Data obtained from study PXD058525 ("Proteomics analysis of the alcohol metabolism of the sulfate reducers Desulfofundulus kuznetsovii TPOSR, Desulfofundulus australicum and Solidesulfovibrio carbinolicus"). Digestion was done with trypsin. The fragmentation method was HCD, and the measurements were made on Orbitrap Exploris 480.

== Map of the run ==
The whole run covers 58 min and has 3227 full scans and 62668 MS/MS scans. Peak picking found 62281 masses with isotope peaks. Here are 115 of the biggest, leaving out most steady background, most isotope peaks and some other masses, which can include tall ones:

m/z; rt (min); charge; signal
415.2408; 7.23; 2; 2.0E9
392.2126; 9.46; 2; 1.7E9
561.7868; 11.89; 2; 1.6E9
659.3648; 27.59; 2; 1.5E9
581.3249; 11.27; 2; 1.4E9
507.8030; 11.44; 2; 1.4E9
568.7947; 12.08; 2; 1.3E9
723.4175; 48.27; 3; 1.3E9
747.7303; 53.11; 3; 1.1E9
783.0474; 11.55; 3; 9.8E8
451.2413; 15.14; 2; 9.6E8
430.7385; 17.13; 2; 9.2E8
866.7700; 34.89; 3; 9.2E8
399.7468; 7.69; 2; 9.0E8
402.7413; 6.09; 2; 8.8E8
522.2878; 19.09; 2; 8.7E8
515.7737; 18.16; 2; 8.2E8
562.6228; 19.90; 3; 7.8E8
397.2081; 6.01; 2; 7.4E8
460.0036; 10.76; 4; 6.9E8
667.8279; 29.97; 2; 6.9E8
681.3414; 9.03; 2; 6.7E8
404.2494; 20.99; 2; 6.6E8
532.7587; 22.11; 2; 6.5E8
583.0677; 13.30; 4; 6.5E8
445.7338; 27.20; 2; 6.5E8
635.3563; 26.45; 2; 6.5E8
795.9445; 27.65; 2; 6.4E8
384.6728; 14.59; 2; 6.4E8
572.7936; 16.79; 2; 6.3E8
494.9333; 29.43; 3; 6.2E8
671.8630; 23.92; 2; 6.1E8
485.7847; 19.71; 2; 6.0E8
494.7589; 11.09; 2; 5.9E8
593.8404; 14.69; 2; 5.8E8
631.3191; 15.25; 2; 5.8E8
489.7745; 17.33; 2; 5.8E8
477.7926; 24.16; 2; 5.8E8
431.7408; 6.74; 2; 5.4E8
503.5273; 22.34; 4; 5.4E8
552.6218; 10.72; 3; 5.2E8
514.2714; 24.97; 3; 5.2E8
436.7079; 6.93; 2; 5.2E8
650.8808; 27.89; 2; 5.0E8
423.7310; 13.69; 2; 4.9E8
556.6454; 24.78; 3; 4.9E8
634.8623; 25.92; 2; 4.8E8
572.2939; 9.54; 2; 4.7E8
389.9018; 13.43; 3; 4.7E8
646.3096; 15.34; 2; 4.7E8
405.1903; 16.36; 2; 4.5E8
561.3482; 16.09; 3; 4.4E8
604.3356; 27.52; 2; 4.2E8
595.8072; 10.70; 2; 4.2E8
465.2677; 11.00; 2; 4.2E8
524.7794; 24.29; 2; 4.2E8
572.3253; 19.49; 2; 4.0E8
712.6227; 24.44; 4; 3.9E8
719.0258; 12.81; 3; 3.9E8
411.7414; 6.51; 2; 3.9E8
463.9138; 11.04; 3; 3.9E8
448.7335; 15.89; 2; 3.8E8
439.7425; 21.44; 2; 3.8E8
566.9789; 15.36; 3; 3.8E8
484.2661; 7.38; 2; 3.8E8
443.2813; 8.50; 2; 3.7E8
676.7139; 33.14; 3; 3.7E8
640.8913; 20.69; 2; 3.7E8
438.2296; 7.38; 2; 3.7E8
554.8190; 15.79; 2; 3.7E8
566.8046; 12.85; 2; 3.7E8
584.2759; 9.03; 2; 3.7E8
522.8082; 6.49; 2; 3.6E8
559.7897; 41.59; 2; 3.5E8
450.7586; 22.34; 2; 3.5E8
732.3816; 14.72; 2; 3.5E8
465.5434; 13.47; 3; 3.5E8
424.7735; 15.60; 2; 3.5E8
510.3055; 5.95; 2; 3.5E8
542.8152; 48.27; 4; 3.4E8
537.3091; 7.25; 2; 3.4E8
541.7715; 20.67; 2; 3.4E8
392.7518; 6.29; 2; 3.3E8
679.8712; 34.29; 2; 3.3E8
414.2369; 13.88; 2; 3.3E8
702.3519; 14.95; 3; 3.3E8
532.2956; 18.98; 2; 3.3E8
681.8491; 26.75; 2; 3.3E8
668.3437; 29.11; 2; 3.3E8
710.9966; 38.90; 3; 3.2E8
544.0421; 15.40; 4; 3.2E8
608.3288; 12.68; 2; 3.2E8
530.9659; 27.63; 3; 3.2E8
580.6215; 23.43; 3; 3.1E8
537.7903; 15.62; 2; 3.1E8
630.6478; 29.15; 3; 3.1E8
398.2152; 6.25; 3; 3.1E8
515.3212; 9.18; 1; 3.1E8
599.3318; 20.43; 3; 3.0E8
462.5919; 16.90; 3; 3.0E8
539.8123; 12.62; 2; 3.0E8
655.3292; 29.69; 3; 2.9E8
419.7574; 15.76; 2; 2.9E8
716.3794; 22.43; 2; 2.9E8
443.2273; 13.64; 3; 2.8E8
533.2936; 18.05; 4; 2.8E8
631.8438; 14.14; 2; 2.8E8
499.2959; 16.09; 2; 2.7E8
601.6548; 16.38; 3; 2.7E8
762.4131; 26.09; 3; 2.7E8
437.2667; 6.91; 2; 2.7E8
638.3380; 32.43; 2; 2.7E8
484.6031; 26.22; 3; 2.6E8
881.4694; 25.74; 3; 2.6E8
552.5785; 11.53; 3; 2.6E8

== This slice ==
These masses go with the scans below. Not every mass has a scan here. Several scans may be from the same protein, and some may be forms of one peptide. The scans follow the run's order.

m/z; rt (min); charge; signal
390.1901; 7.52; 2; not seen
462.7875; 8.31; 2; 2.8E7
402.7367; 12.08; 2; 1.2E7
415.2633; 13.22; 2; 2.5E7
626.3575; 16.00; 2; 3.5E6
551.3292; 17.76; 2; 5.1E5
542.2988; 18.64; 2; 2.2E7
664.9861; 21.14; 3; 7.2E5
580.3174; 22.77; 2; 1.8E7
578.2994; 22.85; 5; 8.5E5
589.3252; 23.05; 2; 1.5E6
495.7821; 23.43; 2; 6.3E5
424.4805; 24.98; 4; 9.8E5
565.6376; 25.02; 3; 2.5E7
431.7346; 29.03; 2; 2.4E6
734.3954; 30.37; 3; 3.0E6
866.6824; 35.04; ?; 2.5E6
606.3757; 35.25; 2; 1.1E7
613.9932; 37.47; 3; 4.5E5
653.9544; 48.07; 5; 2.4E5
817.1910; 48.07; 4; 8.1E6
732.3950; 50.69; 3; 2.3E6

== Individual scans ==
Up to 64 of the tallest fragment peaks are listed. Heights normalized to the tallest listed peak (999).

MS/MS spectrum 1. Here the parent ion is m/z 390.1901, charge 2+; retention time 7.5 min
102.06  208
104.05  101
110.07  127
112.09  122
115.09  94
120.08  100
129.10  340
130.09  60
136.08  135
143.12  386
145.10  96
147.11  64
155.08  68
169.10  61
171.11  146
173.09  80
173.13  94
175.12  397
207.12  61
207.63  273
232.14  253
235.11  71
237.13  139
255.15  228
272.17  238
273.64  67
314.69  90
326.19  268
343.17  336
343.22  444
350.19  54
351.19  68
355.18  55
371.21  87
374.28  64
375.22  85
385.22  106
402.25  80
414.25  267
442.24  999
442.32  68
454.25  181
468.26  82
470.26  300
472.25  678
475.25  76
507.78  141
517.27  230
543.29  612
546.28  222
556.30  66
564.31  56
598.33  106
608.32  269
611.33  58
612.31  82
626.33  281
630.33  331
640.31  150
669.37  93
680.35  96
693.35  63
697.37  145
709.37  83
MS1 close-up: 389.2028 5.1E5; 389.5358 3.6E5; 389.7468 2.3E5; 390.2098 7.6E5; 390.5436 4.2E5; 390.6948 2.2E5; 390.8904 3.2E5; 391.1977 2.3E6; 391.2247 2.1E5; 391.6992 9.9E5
Call: no confident match
A peptide near this m/z would explain some peaks: ARDVPSAEAPR, 3+, precursor 390.21. Ions: 175.12 -> y_1, 343.17 -> b_3, 442.24 -> b_4, 472.25 -> y_4, 543.29 -> y_5, 626.33 -> b_6

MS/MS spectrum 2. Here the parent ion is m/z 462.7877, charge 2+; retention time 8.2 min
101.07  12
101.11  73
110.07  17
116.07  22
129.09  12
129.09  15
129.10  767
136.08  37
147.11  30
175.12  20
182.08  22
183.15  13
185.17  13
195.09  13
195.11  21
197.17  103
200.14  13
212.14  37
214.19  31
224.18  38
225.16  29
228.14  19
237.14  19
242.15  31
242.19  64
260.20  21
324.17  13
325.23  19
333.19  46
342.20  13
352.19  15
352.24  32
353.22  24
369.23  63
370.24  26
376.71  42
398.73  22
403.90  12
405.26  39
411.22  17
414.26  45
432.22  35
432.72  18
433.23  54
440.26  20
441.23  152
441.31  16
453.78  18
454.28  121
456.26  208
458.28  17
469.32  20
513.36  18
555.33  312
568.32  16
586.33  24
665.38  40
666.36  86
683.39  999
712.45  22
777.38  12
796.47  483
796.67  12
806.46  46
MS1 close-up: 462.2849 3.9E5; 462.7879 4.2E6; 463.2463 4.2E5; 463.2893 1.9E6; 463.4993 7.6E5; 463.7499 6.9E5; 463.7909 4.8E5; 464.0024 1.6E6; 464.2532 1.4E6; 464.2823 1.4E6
Call: KIQVSPRP [99%]
From: NADH-quinone oxidoreductase subunit (C3Y92_12745, A0A4P6HMV0, Solidesulfovibrio carbinolicus)
Matched peaks: 116.07 -> y_1, 369.23 -> y_3, 456.26 -> y_4, 555.33 -> y_5, 683.39 -> y_6, 342.20 -> y_6++, 796.47 -> y_7, 242.19 -> b_2, 370.24 -> b_3, 469.32 -> b_4, 405.26 -> b_7++, 665.38 -> y_6-H2O, 666.36 -> y_6-NH3, 333.19 -> y_6-H2O++, 224.18 -> b_2-H2O, 225.16 -> b_2-NH3, 352.24 -> b_3-H2O, 353.22 -> b_3-NH3, 101.11 -> a_1, 214.19 -> a_2, 453.78 -> precursor-H2O++, 200.14 -> internal QV-CO, 228.14 -> internal QV, 242.15 -> internal IQ, 440.26 -> internal VSPR, 101.07 -> immonium Q

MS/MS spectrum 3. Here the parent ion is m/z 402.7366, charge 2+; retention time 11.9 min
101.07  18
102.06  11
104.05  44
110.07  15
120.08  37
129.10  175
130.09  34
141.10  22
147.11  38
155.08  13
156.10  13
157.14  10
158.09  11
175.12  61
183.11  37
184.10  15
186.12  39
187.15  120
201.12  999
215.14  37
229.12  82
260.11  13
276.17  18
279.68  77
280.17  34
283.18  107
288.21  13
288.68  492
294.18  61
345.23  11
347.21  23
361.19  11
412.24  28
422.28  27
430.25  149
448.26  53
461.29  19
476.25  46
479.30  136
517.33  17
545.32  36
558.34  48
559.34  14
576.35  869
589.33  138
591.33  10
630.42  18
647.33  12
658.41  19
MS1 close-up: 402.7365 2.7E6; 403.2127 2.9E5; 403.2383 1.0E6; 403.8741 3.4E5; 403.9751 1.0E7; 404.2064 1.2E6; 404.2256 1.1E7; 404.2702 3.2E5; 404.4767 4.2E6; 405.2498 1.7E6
Call: DLPGKFK [98%]
From: Sulfite reductase, assimilatory-type (C3Y92_10065, A0A4V0YQU8, Solidesulfovibrio carbinolicus)
Matched peaks: 147.11 -> y_1, 294.18 -> y_2, 422.28 -> y_3, 479.30 -> y_4, 576.35 -> y_5, 288.68 -> y_5++, 345.23 -> y_6++, 229.12 -> b_2, 129.10 -> y_1-H2O, 130.09 -> y_1-NH3, 276.17 -> y_2-H2O, 461.29 -> y_4-H2O, 201.12 -> a_2, 155.08 -> internal PG, 186.12 -> internal GK, 283.18 -> internal PGK, 430.25 -> internal PGKF, 120.08 -> immonium F

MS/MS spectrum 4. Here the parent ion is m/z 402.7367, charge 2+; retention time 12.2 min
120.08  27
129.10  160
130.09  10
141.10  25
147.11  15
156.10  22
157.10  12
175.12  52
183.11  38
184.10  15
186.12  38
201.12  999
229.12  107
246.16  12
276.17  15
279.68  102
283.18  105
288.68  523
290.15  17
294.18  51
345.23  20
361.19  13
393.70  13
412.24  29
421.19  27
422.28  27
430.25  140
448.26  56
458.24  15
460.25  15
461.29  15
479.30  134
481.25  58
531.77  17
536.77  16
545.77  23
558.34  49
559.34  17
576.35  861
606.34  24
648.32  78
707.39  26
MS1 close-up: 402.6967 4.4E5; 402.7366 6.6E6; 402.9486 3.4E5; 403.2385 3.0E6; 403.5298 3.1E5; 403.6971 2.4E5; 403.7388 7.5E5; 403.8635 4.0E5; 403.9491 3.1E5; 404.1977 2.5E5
Same precursor as scan 3 and at about the same time. The peaks in common include scan 3's b_2, y_1, y_2, y_3, y_4, y_5, y_5++ and y_6++.
Call: DLPGKFK [98%]
From: Sulfite reductase, assimilatory-type (C3Y92_10065, A0A4V0YQU8, Solidesulfovibrio carbinolicus)
Matched peaks: 147.11 -> y_1, 294.18 -> y_2, 422.28 -> y_3, 479.30 -> y_4, 576.35 -> y_5, 288.68 -> y_5++, 345.23 -> y_6++, 229.12 -> b_2, 129.10 -> y_1-H2O, 130.09 -> y_1-NH3, 276.17 -> y_2-H2O, 461.29 -> y_4-H2O, 201.12 -> a_2, 186.12 -> internal GK, 283.18 -> internal PGK, 430.25 -> internal PGKF, 120.08 -> immonium F

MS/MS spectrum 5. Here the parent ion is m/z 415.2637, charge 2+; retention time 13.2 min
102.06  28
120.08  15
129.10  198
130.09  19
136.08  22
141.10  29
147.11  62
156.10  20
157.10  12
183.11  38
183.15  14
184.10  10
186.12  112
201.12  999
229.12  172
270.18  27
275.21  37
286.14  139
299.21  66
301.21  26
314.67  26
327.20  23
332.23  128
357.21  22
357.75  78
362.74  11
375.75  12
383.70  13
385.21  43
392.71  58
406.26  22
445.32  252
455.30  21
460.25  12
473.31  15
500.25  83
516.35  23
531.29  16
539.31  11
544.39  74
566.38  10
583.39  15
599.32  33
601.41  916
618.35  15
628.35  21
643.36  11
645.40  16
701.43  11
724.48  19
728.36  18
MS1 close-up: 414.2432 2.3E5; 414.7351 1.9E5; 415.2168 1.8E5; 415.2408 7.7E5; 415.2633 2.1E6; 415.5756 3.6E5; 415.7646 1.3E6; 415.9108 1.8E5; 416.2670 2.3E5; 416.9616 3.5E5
Call: DLGVLGKK [99%]
From: Sulfite reductase, assimilatory-type (C3Y92_10065, A0A4V0YQU8, Solidesulfovibrio carbinolicus)
Matched peaks: 147.11 -> y_1, 275.21 -> y_2, 332.23 -> y_3, 445.32 -> y_4, 544.39 -> y_5, 601.41 -> y_6, 301.21 -> y_6++, 357.75 -> y_7++, 229.12 -> b_2, 286.14 -> b_3, 385.21 -> b_4, 129.10 -> y_1-H2O, 130.09 -> y_1-NH3, 201.12 -> a_2, 357.21 -> a_4, 406.26 -> precursor-H2O++, 157.10 -> internal GV, 186.12 -> internal GK, 270.18 -> internal LGV, 299.21 -> internal LGK, 327.20 -> internal GVLG

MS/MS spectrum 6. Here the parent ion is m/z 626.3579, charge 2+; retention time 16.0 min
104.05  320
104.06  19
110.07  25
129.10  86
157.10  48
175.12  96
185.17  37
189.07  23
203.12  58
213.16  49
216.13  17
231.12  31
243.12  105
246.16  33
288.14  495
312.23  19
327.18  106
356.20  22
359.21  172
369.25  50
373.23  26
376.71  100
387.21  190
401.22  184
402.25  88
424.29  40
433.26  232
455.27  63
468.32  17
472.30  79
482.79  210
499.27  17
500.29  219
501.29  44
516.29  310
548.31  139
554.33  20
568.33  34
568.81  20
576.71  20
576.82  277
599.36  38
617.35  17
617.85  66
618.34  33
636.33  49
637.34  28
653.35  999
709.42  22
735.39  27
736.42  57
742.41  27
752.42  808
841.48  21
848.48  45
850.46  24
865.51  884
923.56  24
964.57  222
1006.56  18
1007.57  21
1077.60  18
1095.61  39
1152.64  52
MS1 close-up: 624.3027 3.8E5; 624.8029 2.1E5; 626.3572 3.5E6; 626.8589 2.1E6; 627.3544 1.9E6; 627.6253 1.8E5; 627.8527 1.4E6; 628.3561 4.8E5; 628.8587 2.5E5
Call: VGMVLVHNGVAR [99%]
From: Molybdopterin synthase catalytic subunit (C3Y92_06845, A0A4P6HIR8, Solidesulfovibrio carbinolicus)
Matched peaks: 175.12 -> y_1, 246.16 -> y_2, 402.25 -> y_4, 516.29 -> y_5, 653.35 -> y_6, 327.18 -> y_6++, 752.42 -> y_7, 376.71 -> y_7++, 865.51 -> y_8, 433.26 -> y_8++, 964.57 -> y_9, 482.79 -> y_9++, 1095.61 -> y_10, 548.31 -> y_10++, 1152.64 -> y_11, 576.82 -> y_11++, 157.10 -> b_2, 288.14 -> b_3, 387.21 -> b_4, 500.29 -> b_5, 599.36 -> b_6, 736.42 -> b_7, 850.46 -> b_8, 1006.56 -> b_10, 1077.60 -> b_11, 499.27 -> y_5-NH3, 636.33 -> y_6-NH3, 735.39 -> y_7-NH3, 848.48 -> y_8-NH3, 129.10 -> a_2, 359.21 -> a_4, 472.30 -> a_5, 617.35 -> precursor-H2O++, 617.85 -> precursor-NH3++, 185.17 -> internal VL-CO, 189.07 -> internal GM, 203.12 -> internal MV-CO, 213.16 -> internal VL, 231.12 -> internal MV, 312.23 -> internal VLV, 401.22 -> internal GMVL, 104.05 -> immonium M, 110.07 -> immonium H, 1007.57 -> b_10 13C

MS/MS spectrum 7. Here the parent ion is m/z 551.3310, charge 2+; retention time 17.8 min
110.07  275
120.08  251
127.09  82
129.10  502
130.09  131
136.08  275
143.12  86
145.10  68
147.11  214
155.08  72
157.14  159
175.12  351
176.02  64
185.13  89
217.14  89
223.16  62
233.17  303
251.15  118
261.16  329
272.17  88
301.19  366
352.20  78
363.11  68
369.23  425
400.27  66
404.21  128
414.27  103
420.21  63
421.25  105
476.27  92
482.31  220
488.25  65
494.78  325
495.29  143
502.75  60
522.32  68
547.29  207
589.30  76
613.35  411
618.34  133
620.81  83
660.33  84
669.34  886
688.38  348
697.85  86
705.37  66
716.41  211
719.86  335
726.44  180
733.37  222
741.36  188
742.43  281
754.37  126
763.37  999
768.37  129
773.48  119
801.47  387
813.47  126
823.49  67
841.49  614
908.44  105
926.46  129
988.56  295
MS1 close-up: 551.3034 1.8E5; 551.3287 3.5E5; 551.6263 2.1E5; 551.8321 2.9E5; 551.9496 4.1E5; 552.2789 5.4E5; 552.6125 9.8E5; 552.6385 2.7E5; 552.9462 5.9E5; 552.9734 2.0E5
Call: LFVGRDLPGK [99%]
From: Sulfite reductase, assimilatory-type (C3Y92_10065, A0A4V0YQU8, Solidesulfovibrio carbinolicus)
Matched peaks: 147.11 -> y_1, 301.19 -> y_3, 414.27 -> y_4, 742.43 -> y_7, 841.49 -> y_8, 421.25 -> y_8++, 988.56 -> y_9, 494.78 -> y_9++, 261.16 -> b_2, 688.38 -> b_6, 801.47 -> b_7, 129.10 -> y_1-H2O, 130.09 -> y_1-NH3, 823.49 -> y_8-H2O, 233.17 -> a_2, 120.08 -> immonium F
Probably mixed in: GRNPQTNASIMLPPR, 3+, precursor 551.30. Ions: 175.12 -> y_1, 272.17 -> y_2, 369.23 -> y_3, 482.31 -> y_4, 613.35 -> y_5, 726.44 -> y_6, 813.47 -> y_7

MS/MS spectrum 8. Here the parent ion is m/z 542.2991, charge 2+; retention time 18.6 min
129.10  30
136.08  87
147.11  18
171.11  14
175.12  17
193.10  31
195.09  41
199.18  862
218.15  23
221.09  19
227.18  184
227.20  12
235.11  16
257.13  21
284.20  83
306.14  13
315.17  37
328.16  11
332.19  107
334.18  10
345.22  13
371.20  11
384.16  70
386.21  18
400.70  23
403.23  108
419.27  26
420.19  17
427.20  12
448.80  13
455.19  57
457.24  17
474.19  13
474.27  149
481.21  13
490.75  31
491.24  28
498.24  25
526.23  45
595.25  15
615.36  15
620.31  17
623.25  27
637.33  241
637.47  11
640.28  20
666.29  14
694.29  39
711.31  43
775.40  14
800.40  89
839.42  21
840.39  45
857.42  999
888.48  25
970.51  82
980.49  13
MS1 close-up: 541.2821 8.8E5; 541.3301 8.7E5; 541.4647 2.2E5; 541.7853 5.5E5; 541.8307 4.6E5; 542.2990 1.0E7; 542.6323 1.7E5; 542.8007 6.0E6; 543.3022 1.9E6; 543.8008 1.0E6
Call: LIGYYAANAK [99%]
From: Sulfite reductase, assimilatory-type (C3Y92_10065, A0A4V0YQU8, Solidesulfovibrio carbinolicus)
Matched peaks: 147.11 -> y_1, 218.15 -> y_2, 332.19 -> y_3, 403.23 -> y_4, 474.27 -> y_5, 637.33 -> y_6, 800.40 -> y_7, 400.70 -> y_7++, 857.42 -> y_8, 970.51 -> y_9, 227.18 -> b_2, 284.20 -> b_3, 129.10 -> y_1-H2O, 315.17 -> y_3-NH3, 386.21 -> y_4-NH3, 457.24 -> y_5-NH3, 840.39 -> y_8-NH3, 199.18 -> a_2, 171.11 -> internal IG, 193.10 -> internal GY-CO, 221.09 -> internal GY, 235.11 -> internal YA, 257.13 -> internal AAN, 306.14 -> internal YAA, 328.16 -> internal AANA, 334.18 -> internal IGY, 384.16 -> internal GYY, 420.19 -> internal YAAN, 455.19 -> internal GYYA, 136.08 -> immonium Y

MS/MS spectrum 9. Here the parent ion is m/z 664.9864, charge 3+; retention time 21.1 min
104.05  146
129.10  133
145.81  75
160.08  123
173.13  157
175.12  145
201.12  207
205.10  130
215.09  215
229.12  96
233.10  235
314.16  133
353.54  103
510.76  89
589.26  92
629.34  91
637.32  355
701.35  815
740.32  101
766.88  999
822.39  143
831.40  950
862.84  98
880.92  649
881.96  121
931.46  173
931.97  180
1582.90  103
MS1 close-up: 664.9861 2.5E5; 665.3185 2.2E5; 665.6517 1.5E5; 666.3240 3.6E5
Call: MTVEMAGPGVATGREEMAR [90%]
From: Adenylate/guanylate cyclase domain-containing protein (C3Y92_08050, A0A4P6HKW9, Solidesulfovibrio carbinolicus)
Matched peaks: 175.12 -> y_1, 510.76 -> y_9++, 637.32 -> y_12++, 701.35 -> y_14++, 766.88 -> y_15++, 831.40 -> y_16++, 880.92 -> y_17++, 931.46 -> y_18++, 233.10 -> b_2, 822.39 -> y_16-H2O++, 215.09 -> b_2-H2O, 314.16 -> b_3-H2O, 205.10 -> a_2, 173.13 -> internal TV-CO, 201.12 -> internal TV, 229.12 -> internal VE, 104.05 -> immonium M

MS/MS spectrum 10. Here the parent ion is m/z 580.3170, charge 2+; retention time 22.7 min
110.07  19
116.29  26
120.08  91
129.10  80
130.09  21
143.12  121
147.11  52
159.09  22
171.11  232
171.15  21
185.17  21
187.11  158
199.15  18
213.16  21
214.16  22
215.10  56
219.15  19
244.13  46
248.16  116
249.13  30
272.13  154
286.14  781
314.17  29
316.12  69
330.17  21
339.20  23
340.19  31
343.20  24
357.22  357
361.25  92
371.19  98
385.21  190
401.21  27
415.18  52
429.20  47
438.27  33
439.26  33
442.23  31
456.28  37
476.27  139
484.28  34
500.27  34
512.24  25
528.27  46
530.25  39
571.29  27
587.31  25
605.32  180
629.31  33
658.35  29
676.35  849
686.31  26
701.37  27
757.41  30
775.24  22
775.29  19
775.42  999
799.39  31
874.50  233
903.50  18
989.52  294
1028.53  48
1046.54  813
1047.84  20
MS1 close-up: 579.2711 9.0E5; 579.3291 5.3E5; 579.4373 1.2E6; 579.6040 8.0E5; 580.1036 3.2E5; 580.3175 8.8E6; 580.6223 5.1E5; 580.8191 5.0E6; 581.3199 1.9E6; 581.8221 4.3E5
Call: IGDVVAEDLTK [99%]
From: Sulfite reductase, assimilatory-type (C3Y92_10065, A0A4V0YQU8, Solidesulfovibrio carbinolicus)
Matched peaks: 147.11 -> y_1, 248.16 -> y_2, 361.25 -> y_3, 476.27 -> y_4, 605.32 -> y_5, 676.35 -> y_6, 775.42 -> y_7, 874.50 -> y_8, 989.52 -> y_9, 1046.54 -> y_10, 171.11 -> b_2, 286.14 -> b_3, 385.21 -> b_4, 484.28 -> b_5, 799.39 -> b_8, 129.10 -> y_1-H2O, 130.09 -> y_1-NH3, 587.31 -> y_5-H2O, 658.35 -> y_6-H2O, 330.17 -> y_6-NH3++, 757.41 -> y_7-H2O, 1028.53 -> y_10-H2O, 143.12 -> a_2, 357.22 -> a_4, 456.28 -> a_5, 171.15 -> internal VV-CO, 187.11 -> internal DV-CO, 199.15 -> internal VV, 215.10 -> internal DV, 272.13 -> internal GDV, 314.17 -> internal DVV, 316.12 -> internal AED, 371.19 -> internal GDVV, 415.18 -> internal VAED, 429.20 -> internal AEDL

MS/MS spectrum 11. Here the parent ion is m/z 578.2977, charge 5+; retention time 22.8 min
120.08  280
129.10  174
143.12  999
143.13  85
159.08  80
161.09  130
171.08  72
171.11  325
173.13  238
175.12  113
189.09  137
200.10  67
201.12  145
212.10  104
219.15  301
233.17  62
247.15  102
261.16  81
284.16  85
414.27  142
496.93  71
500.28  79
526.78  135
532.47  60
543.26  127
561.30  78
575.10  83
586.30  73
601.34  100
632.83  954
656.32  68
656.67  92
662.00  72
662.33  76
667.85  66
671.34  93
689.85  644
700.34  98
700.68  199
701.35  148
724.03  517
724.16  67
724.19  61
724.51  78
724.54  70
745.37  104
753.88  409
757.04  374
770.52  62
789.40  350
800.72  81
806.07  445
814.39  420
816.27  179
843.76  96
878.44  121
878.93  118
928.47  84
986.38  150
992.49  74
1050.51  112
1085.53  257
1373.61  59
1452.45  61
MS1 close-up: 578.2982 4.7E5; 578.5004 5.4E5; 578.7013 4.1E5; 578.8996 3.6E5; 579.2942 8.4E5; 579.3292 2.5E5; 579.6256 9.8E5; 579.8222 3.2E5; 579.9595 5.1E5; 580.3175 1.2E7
Call: unassigned

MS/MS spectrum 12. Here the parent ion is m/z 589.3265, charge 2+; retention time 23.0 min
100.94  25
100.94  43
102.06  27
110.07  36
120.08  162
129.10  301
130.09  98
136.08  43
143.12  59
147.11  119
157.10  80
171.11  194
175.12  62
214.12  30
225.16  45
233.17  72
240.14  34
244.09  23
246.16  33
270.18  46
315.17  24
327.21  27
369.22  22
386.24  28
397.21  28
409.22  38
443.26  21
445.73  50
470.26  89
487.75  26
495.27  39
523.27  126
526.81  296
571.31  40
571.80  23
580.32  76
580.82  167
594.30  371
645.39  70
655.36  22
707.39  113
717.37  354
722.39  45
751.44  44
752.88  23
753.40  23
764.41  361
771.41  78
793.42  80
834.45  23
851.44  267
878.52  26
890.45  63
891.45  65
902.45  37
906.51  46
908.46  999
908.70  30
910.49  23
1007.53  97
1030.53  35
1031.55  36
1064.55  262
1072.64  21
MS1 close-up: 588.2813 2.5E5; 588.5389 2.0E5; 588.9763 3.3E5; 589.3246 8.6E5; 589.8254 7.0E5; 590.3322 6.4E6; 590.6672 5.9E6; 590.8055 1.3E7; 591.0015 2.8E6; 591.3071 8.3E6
Call: LGVGSGLANYAR [99%]
From: MFS transporter (C3Y92_12800, A0A4P6HLI9, Solidesulfovibrio carbinolicus)
Matched peaks: 175.12 -> y_1, 246.16 -> y_2, 409.22 -> y_3, 523.27 -> y_4, 594.30 -> y_5, 707.39 -> y_6, 764.41 -> y_7, 851.44 -> y_8, 908.46 -> y_9, 1007.53 -> y_10, 1064.55 -> y_11, 171.11 -> b_2, 270.18 -> b_3, 327.21 -> b_4, 890.45 -> y_9-H2O, 445.73 -> y_9-H2O++, 495.27 -> y_10-H2O++, 143.12 -> a_2, 580.32 -> precursor-H2O++, 129.10 -> internal GV-CO, 157.10 -> internal GV, 214.12 -> internal GVG, 315.17 -> internal GSGL, 136.08 -> immonium Y

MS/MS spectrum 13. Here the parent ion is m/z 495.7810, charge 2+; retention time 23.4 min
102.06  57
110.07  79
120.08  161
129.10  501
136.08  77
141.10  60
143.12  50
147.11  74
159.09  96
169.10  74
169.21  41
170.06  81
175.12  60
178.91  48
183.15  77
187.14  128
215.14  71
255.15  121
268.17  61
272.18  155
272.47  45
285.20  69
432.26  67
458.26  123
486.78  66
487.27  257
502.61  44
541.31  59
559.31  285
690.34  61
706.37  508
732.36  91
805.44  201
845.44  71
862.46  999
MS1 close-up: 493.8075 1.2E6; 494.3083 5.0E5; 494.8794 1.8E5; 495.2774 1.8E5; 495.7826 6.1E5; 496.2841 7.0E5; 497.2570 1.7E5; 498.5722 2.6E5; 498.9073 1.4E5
Call: KGVFTWPR [99%]
From: NADH-quinone oxidoreductase subunit (C3Y92_12745, A0A4P6HMV0, Solidesulfovibrio carbinolicus)
Matched peaks: 175.12 -> y_1, 272.18 -> y_2, 458.26 -> y_3, 559.31 -> y_4, 706.37 -> y_5, 805.44 -> y_6, 862.46 -> y_7, 285.20 -> b_3, 432.26 -> b_4, 255.15 -> y_2-NH3, 845.44 -> y_7-NH3, 169.10 -> b_2-NH3, 268.17 -> b_3-NH3, 486.78 -> precursor-H2O++, 487.27 -> precursor-NH3++, 120.08 -> immonium F, 159.09 -> immonium W

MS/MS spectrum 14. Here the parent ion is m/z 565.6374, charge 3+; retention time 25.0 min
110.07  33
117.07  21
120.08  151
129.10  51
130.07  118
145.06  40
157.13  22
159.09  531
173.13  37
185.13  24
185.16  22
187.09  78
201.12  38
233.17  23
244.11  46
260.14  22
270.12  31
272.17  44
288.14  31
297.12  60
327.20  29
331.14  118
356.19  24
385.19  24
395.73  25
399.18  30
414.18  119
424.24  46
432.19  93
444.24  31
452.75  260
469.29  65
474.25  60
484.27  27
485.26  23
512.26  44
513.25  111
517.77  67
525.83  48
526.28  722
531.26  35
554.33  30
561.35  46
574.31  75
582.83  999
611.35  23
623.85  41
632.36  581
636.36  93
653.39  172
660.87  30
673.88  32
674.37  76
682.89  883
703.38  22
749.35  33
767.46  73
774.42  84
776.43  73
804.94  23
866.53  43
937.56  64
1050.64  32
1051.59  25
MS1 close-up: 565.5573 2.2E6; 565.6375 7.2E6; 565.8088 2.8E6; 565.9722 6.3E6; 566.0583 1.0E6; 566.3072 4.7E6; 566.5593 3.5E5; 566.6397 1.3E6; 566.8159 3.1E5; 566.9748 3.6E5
Call: SGWTVIFGGHPGARPR [99%]
From: Sulfite reductase, assimilatory-type (C3Y92_10065, A0A4V0YQU8, Solidesulfovibrio carbinolicus)
Matched peaks: 272.17 -> y_2, 653.39 -> y_6, 327.20 -> y_6++, 395.73 -> y_7++, 424.24 -> y_8++, 452.75 -> y_9++, 526.28 -> y_10++, 582.83 -> y_11++, 632.36 -> y_12++, 682.89 -> y_13++, 145.06 -> b_2, 331.14 -> b_3, 432.19 -> b_4, 531.26 -> b_5, 636.36 -> y_6-NH3, 444.24 -> y_9-NH3++, 517.77 -> y_10-NH3++, 574.31 -> y_11-NH3++, 623.85 -> y_12-NH3++, 673.88 -> y_13-H2O++, 674.37 -> y_13-NH3++, 414.18 -> b_4-H2O, 513.25 -> b_5-H2O, 117.07 -> a_2, 173.13 -> internal TV-CO, 201.12 -> internal TV, 244.11 -> internal GW, 260.14 -> internal WT-CO, 270.12 -> internal WT-H2O, 288.14 -> internal WT, 399.18 -> internal FGGH, 110.07 -> immonium H, 120.08 -> immonium F, 159.09 -> immonium W
Probably mixed in: TKTDMTAFNQALAVGRPPNVK, 4+, precursor 565.56. Ions: 554.33 -> y_5, 767.46 -> y_7, 866.53 -> y_8, 937.56 -> y_9, 1050.64 -> y_10

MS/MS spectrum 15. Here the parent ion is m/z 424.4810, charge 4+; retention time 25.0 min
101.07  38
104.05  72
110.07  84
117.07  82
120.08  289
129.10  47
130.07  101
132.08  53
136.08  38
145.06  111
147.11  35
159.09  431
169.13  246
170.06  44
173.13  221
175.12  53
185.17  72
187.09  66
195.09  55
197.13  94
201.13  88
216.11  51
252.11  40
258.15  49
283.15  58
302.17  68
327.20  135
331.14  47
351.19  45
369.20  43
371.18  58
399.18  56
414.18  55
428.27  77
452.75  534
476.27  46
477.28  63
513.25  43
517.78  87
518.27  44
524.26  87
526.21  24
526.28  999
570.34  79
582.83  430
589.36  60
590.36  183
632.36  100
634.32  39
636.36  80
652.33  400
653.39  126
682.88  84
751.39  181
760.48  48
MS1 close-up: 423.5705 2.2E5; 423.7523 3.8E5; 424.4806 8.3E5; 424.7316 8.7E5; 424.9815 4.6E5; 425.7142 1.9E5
The same neutral mass as scan 14, in a different charge state and at about the same time. Recurring here: that scan's b_3, y_6, y_6++, y_9++, y_10++, y_11++, y_12++ and y_13++.
Call: SGWTVIFGGHPGARPR [99%]
From: Sulfite reductase, assimilatory-type (C3Y92_10065, A0A4V0YQU8, Solidesulfovibrio carbinolicus)
Matched peaks: 175.12 -> y_1, 653.39 -> y_6, 327.20 -> y_6++, 452.75 -> y_9++, 302.17 -> y_9+++, 526.28 -> y_10++, 351.19 -> y_10+++, 582.83 -> y_11++, 632.36 -> y_12++, 682.88 -> y_13++, 145.06 -> b_2, 331.14 -> b_3, 634.32 -> b_13++, 636.36 -> y_6-NH3, 517.78 -> y_10-NH3++, 414.18 -> b_4-H2O, 513.25 -> b_5-H2O, 117.07 -> a_2, 173.13 -> internal TV-CO, 195.09 -> internal GH, 201.13 -> internal TV, 252.11 -> internal GGH, 399.18 -> internal FGGH, 110.07 -> immonium H, 120.08 -> immonium F, 159.09 -> immonium W

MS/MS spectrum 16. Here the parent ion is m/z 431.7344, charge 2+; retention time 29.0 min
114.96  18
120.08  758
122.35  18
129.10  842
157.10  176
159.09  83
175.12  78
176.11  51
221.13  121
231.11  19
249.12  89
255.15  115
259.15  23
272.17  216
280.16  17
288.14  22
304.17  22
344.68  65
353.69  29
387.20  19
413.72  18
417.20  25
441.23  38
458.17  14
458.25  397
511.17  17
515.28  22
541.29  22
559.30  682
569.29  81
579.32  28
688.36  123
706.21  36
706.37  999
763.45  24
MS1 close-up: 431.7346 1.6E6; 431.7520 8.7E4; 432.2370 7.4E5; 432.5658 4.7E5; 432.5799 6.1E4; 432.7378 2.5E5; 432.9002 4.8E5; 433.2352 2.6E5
Against scan 13, the neutral mass is about 128.09 Da lighter. Recurring here: that scan's y_1, y_2, y_3, y_4 and y_5. Moved by the same mass: that scan's b_3 to 157.10 (b_2 here), b_4 to 304.17 (b_3 here).
Call: GVFTWPR [99%]
From: NADH-quinone oxidoreductase subunit (C3Y92_12745, A0A4P6HMV0, Solidesulfovibrio carbinolicus)
Matched peaks: 175.12 -> y_1, 272.17 -> y_2, 458.25 -> y_3, 559.30 -> y_4, 706.37 -> y_5, 353.69 -> y_5++, 157.10 -> b_2, 304.17 -> b_3, 255.15 -> y_2-NH3, 441.23 -> y_3-NH3, 541.29 -> y_4-H2O, 688.36 -> y_5-H2O, 344.68 -> y_5-H2O++, 387.20 -> b_4-H2O, 129.10 -> a_2, 221.13 -> internal FT-CO, 231.11 -> internal FT-H2O, 249.12 -> internal FT, 288.14 -> internal TW, 120.08 -> immonium F, 159.09 -> immonium W

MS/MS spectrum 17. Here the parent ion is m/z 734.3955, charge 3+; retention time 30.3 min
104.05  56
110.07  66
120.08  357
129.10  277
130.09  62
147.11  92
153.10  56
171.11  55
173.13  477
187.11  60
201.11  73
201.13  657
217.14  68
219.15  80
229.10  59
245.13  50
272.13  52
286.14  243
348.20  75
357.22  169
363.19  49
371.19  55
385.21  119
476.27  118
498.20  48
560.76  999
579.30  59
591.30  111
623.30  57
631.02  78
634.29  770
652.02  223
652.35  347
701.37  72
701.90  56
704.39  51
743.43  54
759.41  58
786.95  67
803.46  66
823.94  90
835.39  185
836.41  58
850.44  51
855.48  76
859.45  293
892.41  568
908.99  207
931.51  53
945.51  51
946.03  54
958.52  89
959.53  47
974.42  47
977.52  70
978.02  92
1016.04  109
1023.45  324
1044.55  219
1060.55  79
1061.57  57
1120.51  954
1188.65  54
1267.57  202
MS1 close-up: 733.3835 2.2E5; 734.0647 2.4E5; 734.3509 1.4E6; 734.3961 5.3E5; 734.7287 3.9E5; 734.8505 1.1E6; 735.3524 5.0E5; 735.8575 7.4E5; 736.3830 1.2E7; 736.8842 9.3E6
Relative to scan 10, this peptide measures about 1041.55 Da heavier. The peaks in common include that scan's b_2, b_3, b_4 and y_1.
Call: IGDVVAEDLTKEQVIDLSEK [99%]
From: Sulfite reductase, assimilatory-type (C3Y92_10065, A0A4V0YQU8, Solidesulfovibrio carbinolicus)
Matched peaks: 147.11 -> y_1, 363.19 -> y_3, 476.27 -> y_4, 591.30 -> y_5, 704.39 -> y_6, 803.46 -> y_7, 1188.65 -> y_10, 701.90 -> y_12++, 759.41 -> y_13++, 823.94 -> y_14++, 859.45 -> y_15++, 908.99 -> y_16++, 958.52 -> y_17++, 1016.04 -> y_18++, 1044.55 -> y_19++, 171.11 -> b_2, 286.14 -> b_3, 385.21 -> b_4, 129.10 -> y_1-H2O, 130.09 -> y_1-NH3, 153.10 -> b_2-H2O, 357.22 -> a_4, 272.13 -> internal GDV, 371.19 -> internal GDVV
Probably mixed in: TVFPMGPDEFAEK, 2+, precursor 734.35. Ions: 201.13 -> b_2, 348.20 -> b_3, 835.39 -> y_7, 892.41 -> y_8, 1023.45 -> y_9, 1120.51 -> y_10, 1267.57 -> y_11

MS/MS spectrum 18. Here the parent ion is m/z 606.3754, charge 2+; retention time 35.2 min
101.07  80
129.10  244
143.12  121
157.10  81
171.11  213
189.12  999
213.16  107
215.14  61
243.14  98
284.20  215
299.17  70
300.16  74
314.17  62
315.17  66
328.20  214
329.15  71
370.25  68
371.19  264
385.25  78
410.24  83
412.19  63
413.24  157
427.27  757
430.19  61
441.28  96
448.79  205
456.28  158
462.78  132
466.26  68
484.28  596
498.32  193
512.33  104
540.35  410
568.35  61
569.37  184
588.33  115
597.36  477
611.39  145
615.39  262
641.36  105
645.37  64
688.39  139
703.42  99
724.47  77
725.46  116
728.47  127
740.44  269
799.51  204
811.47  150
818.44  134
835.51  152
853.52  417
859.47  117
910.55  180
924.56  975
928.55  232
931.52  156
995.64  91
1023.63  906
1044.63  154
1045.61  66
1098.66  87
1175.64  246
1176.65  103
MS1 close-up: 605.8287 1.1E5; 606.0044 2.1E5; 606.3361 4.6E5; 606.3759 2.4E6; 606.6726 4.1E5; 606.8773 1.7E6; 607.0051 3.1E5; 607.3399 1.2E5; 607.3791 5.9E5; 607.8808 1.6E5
Call: LGIEAIKQAVLG [99%]
From: Sulfite reductase, assimilatory-type (C3Y92_10065, A0A4V0YQU8, Solidesulfovibrio carbinolicus)
Matched peaks: 189.12 -> y_2, 615.39 -> y_6, 728.47 -> y_7, 799.51 -> y_8, 928.55 -> y_9, 1098.66 -> y_11, 171.11 -> b_2, 284.20 -> b_3, 413.24 -> b_4, 484.28 -> b_5, 597.36 -> b_6, 725.46 -> b_7, 853.52 -> b_8, 427.27 -> b_8++, 924.56 -> b_9, 462.78 -> b_9++, 1023.63 -> b_10, 910.55 -> y_9-H2O, 466.26 -> b_5-H2O, 835.51 -> b_8-H2O, 143.12 -> a_2, 385.25 -> a_4, 569.37 -> a_6, 213.16 -> internal VL, 215.14 -> internal IE-CO, 243.14 -> internal IE, 299.17 -> internal QAV, 300.16 -> internal GIE, 314.17 -> internal IEA, 328.20 -> internal KQA, 370.25 -> internal IKQ, 371.19 -> internal GIEA, 441.28 -> internal AIKQ, 101.07 -> immonium Q

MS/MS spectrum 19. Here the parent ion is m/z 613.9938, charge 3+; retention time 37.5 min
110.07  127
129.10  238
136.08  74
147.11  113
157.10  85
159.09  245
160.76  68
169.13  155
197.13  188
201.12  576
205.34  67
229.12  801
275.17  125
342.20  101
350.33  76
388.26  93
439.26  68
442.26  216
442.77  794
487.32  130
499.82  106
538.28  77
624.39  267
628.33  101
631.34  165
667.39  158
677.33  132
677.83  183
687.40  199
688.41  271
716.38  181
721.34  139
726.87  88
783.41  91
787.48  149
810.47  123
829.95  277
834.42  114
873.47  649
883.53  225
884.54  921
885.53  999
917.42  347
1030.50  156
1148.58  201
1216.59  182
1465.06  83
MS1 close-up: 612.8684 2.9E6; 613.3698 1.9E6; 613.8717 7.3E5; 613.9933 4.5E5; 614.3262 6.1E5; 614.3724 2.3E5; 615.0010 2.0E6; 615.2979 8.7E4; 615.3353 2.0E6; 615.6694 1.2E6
Call: RVDAWSSDLWHVLAGK [99%]
From: Adenylate/guanylate cyclase domain-containing protein (C3Y92_08050, A0A4P6HKW9, Solidesulfovibrio carbinolicus)
Matched peaks: 147.11 -> y_1, 275.17 -> y_3, 388.26 -> y_4, 487.32 -> y_5, 624.39 -> y_6, 810.47 -> y_7, 628.33 -> b_5, 917.42 -> b_8, 1030.50 -> b_9, 1216.59 -> b_10, 677.33 -> b_11++, 726.87 -> b_12++, 783.41 -> b_13++, 129.10 -> y_1-H2O, 110.07 -> immonium H, 159.09 -> immonium W, 677.83 -> b_11++ 13C

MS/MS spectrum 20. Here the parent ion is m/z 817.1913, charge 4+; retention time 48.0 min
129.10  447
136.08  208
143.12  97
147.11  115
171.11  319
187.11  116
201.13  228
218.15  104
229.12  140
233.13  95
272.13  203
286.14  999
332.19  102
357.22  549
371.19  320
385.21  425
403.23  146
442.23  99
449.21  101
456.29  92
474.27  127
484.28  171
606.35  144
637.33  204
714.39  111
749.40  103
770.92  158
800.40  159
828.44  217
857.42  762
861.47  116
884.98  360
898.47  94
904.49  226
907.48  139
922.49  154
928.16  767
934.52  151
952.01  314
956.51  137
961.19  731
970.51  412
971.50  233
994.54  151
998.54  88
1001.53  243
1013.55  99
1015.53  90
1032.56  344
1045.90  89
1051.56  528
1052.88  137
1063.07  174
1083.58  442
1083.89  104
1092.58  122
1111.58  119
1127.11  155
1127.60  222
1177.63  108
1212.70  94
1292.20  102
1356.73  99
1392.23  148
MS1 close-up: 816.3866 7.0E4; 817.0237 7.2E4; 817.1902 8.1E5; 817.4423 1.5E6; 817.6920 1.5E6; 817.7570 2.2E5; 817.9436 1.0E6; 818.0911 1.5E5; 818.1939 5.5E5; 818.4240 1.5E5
Relative to scan 17, this peptide measures about 1064.57 Da heavier. Shared peaks include scan 17's b_2, b_3, b_4 and y_1.
Call: IGDVVAEDLTKEQVIDLSEKLIGYYAANAK [99%]
From: Sulfite reductase, assimilatory-type (C3Y92_10065, A0A4V0YQU8, Solidesulfovibrio carbinolicus)
Matched peaks: 147.11 -> y_1, 218.15 -> y_2, 332.19 -> y_3, 403.23 -> y_4, 474.27 -> y_5, 637.33 -> y_6, 800.40 -> y_7, 857.42 -> y_8, 970.51 -> y_9, 1083.58 -> y_10, 606.35 -> y_11++, 714.39 -> y_13++, 770.92 -> y_14++, 828.44 -> y_15++, 884.98 -> y_16++, 934.52 -> y_17++, 998.54 -> y_18++, 1063.07 -> y_19++, 1127.11 -> y_20++, 1177.63 -> y_21++, 861.47 -> y_23+++, 904.49 -> y_24+++, 928.16 -> y_25+++, 961.19 -> y_26+++, 1032.56 -> y_28+++, 1051.56 -> y_29+++, 171.11 -> b_2, 286.14 -> b_3, 385.21 -> b_4, 484.28 -> b_5, 749.40 -> b_14++, 129.10 -> y_1-H2O, 201.13 -> y_2-NH3, 143.12 -> a_2, 357.22 -> a_4, 456.29 -> a_5, 229.12 -> internal DL, 272.13 -> internal GDV, 371.19 -> internal GDVV, 136.08 -> immonium Y

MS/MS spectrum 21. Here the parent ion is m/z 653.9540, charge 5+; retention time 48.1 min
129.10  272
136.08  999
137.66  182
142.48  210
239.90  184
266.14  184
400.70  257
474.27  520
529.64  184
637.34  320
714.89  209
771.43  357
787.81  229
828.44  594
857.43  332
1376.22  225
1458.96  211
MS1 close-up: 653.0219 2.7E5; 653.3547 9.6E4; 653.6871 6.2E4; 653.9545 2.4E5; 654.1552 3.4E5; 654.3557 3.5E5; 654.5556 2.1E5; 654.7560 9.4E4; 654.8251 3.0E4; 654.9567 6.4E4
Same neutral mass as scan 20, at another charge and at about the same time. The peaks in common include scan 20's y_5, y_6, y_8 and y_15++.
Call: IGDVVAEDLTKEQVIDLSEKLIGYYAANAK [60%] / something unlisted [40%]
From: Sulfite reductase, assimilatory-type (C3Y92_10065, A0A4V0YQU8, Solidesulfovibrio carbinolicus), if the peptide is right
Matched peaks: 474.27 -> y_5, 637.34 -> y_6, 400.70 -> y_7++, 857.43 -> y_8, 828.44 -> y_15++, 129.10 -> y_1-H2O, 136.08 -> immonium Y

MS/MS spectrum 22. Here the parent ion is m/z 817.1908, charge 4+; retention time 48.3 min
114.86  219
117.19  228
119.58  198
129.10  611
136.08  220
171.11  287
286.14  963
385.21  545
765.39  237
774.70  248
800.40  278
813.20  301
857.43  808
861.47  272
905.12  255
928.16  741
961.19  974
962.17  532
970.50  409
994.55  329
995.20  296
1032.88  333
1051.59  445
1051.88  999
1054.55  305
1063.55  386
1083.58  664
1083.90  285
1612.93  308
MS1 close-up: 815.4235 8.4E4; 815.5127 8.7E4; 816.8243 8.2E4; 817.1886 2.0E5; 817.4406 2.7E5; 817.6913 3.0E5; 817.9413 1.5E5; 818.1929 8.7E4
The same precursor as scan 20 and at about the same time. Recurring here: that scan's b_4, y_7, y_8, y_9, y_10, y_23+++, y_25+++ and y_26+++.
Call: IGDVVAEDLTKEQVIDLSEKLIGYYAANAK [90%]
From: Sulfite reductase, assimilatory-type (C3Y92_10065, A0A4V0YQU8, Solidesulfovibrio carbinolicus)
Matched peaks: 800.40 -> y_7, 857.43 -> y_8, 970.50 -> y_9, 1083.58 -> y_10, 861.47 -> y_23+++, 928.16 -> y_25+++, 961.19 -> y_26+++, 171.11 -> b_2, 286.14 -> b_3, 385.21 -> b_4, 129.10 -> y_1-H2O, 1054.55 -> y_19-NH3++, 136.08 -> immonium Y

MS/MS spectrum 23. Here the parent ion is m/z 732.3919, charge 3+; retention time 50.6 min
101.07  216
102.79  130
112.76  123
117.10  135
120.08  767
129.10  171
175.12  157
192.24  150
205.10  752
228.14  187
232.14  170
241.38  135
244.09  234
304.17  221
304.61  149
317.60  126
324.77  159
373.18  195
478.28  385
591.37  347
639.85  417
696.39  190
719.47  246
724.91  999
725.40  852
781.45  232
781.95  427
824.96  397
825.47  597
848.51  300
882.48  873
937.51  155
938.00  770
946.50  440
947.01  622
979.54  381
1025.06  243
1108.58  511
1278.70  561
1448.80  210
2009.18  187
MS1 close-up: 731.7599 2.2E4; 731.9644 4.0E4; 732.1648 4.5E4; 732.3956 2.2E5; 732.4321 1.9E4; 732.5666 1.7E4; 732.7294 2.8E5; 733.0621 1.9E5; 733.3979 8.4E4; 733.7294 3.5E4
Call: FGVQDSLGLGLEMEKLFVGR [99%]
From: Sulfite reductase, assimilatory-type (C3Y92_10065, A0A4V0YQU8, Solidesulfovibrio carbinolicus)
Matched peaks: 175.12 -> y_1, 232.14 -> y_2, 478.28 -> y_4, 591.37 -> y_5, 719.47 -> y_6, 848.51 -> y_7, 979.54 -> y_8, 1108.58 -> y_9, 1278.70 -> y_11, 639.85 -> y_11++, 696.39 -> y_12++, 1448.80 -> y_13, 724.91 -> y_13++, 781.45 -> y_14++, 824.96 -> y_15++, 882.48 -> y_16++, 946.50 -> y_17++, 205.10 -> b_2, 304.17 -> b_3, 937.51 -> y_17-H2O++, 938.00 -> y_17-NH3++, 228.14 -> internal VQ, 244.09 -> internal QD, 373.18 -> internal DSLG, 101.07 -> immonium Q, 120.08 -> immonium F, 781.95 -> y_14++ 13C, 947.01 -> y_17++ 13C

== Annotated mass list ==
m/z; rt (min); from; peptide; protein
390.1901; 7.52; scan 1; unknown; -
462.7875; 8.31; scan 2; KIQVSPRP; NADH-quinone oxidoreductase subunit (A0A4P6HMV0)
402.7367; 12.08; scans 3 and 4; DLPGKFK; Sulfite reductase, assimilatory-type (A0A4V0YQU8)
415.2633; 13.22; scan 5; DLGVLGKK; Sulfite reductase, assimilatory-type (A0A4V0YQU8)
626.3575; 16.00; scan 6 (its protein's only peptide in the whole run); VGMVLVHNGVAR; Molybdopterin synthase catalytic subunit (A0A4P6HIR8) (rests on one peptide)
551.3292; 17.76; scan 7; LFVGRDLPGK; Sulfite reductase, assimilatory-type (A0A4V0YQU8)
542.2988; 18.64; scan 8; LIGYYAANAK; Sulfite reductase, assimilatory-type (A0A4V0YQU8)
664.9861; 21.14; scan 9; MTVEMAGPGVATGREEMAR; Adenylate/guanylate cyclase domain-containing protein (A0A4P6HKW9)
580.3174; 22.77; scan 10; IGDVVAEDLTK; Sulfite reductase, assimilatory-type (A0A4V0YQU8)
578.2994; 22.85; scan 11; unknown; -
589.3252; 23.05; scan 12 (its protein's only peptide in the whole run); LGVGSGLANYAR; MFS transporter (A0A4P6HLI9) (rests on one peptide)
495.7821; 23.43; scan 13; KGVFTWPR; NADH-quinone oxidoreductase subunit (A0A4P6HMV0)
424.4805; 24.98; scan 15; SGWTVIFGGHPGARPR; Sulfite reductase, assimilatory-type (A0A4V0YQU8)
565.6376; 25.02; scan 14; SGWTVIFGGHPGARPR; Sulfite reductase, assimilatory-type (A0A4V0YQU8)
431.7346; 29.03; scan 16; GVFTWPR; NADH-quinone oxidoreductase subunit (A0A4P6HMV0)
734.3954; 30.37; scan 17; IGDVVAEDLTKEQVIDLSEK; Sulfite reductase, assimilatory-type (A0A4V0YQU8)
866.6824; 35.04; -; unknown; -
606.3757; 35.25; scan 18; LGIEAIKQAVLG; Sulfite reductase, assimilatory-type (A0A4V0YQU8)
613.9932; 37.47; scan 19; RVDAWSSDLWHVLAGK; Adenylate/guanylate cyclase domain-containing protein (A0A4P6HKW9)
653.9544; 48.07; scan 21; IGDVVAEDLTKEQVIDLSEKLIGYYAANAK (uncertain); Sulfite reductase, assimilatory-type (A0A4V0YQU8), if the peptide is right
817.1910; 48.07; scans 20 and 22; IGDVVAEDLTKEQVIDLSEKLIGYYAANAK; Sulfite reductase, assimilatory-type (A0A4V0YQU8)
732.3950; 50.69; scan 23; FGVQDSLGLGLEMEKLFVGR; Sulfite reductase, assimilatory-type (A0A4V0YQU8)

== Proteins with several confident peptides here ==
- Scans 2, 13 and 16: 3 peptides of NADH-quinone oxidoreductase subunit (C3Y92_12745, A0A4P6HMV0, Solidesulfovibrio carbinolicus). These scans cover residues 115-130 of its 130 residues.
- Scans 3, 4, 5, 7, 8, 10, 14, 15, 17, 18, 20, 22 and 23: 10 peptides of Sulfite reductase, assimilatory-type (C3Y92_10065, A0A4V0YQU8, Solidesulfovibrio carbinolicus). These scans cover residues 101-127, 144-197 and 209-220 of its 220 residues. Scan 21 may belong here too.
- Scans 9 and 19: 2 peptides of Adenylate/guanylate cyclase domain-containing protein (C3Y92_08050, A0A4P6HKW9, Solidesulfovibrio carbinolicus). These scans cover residues 30-45 and 580-598 of its 617 residues.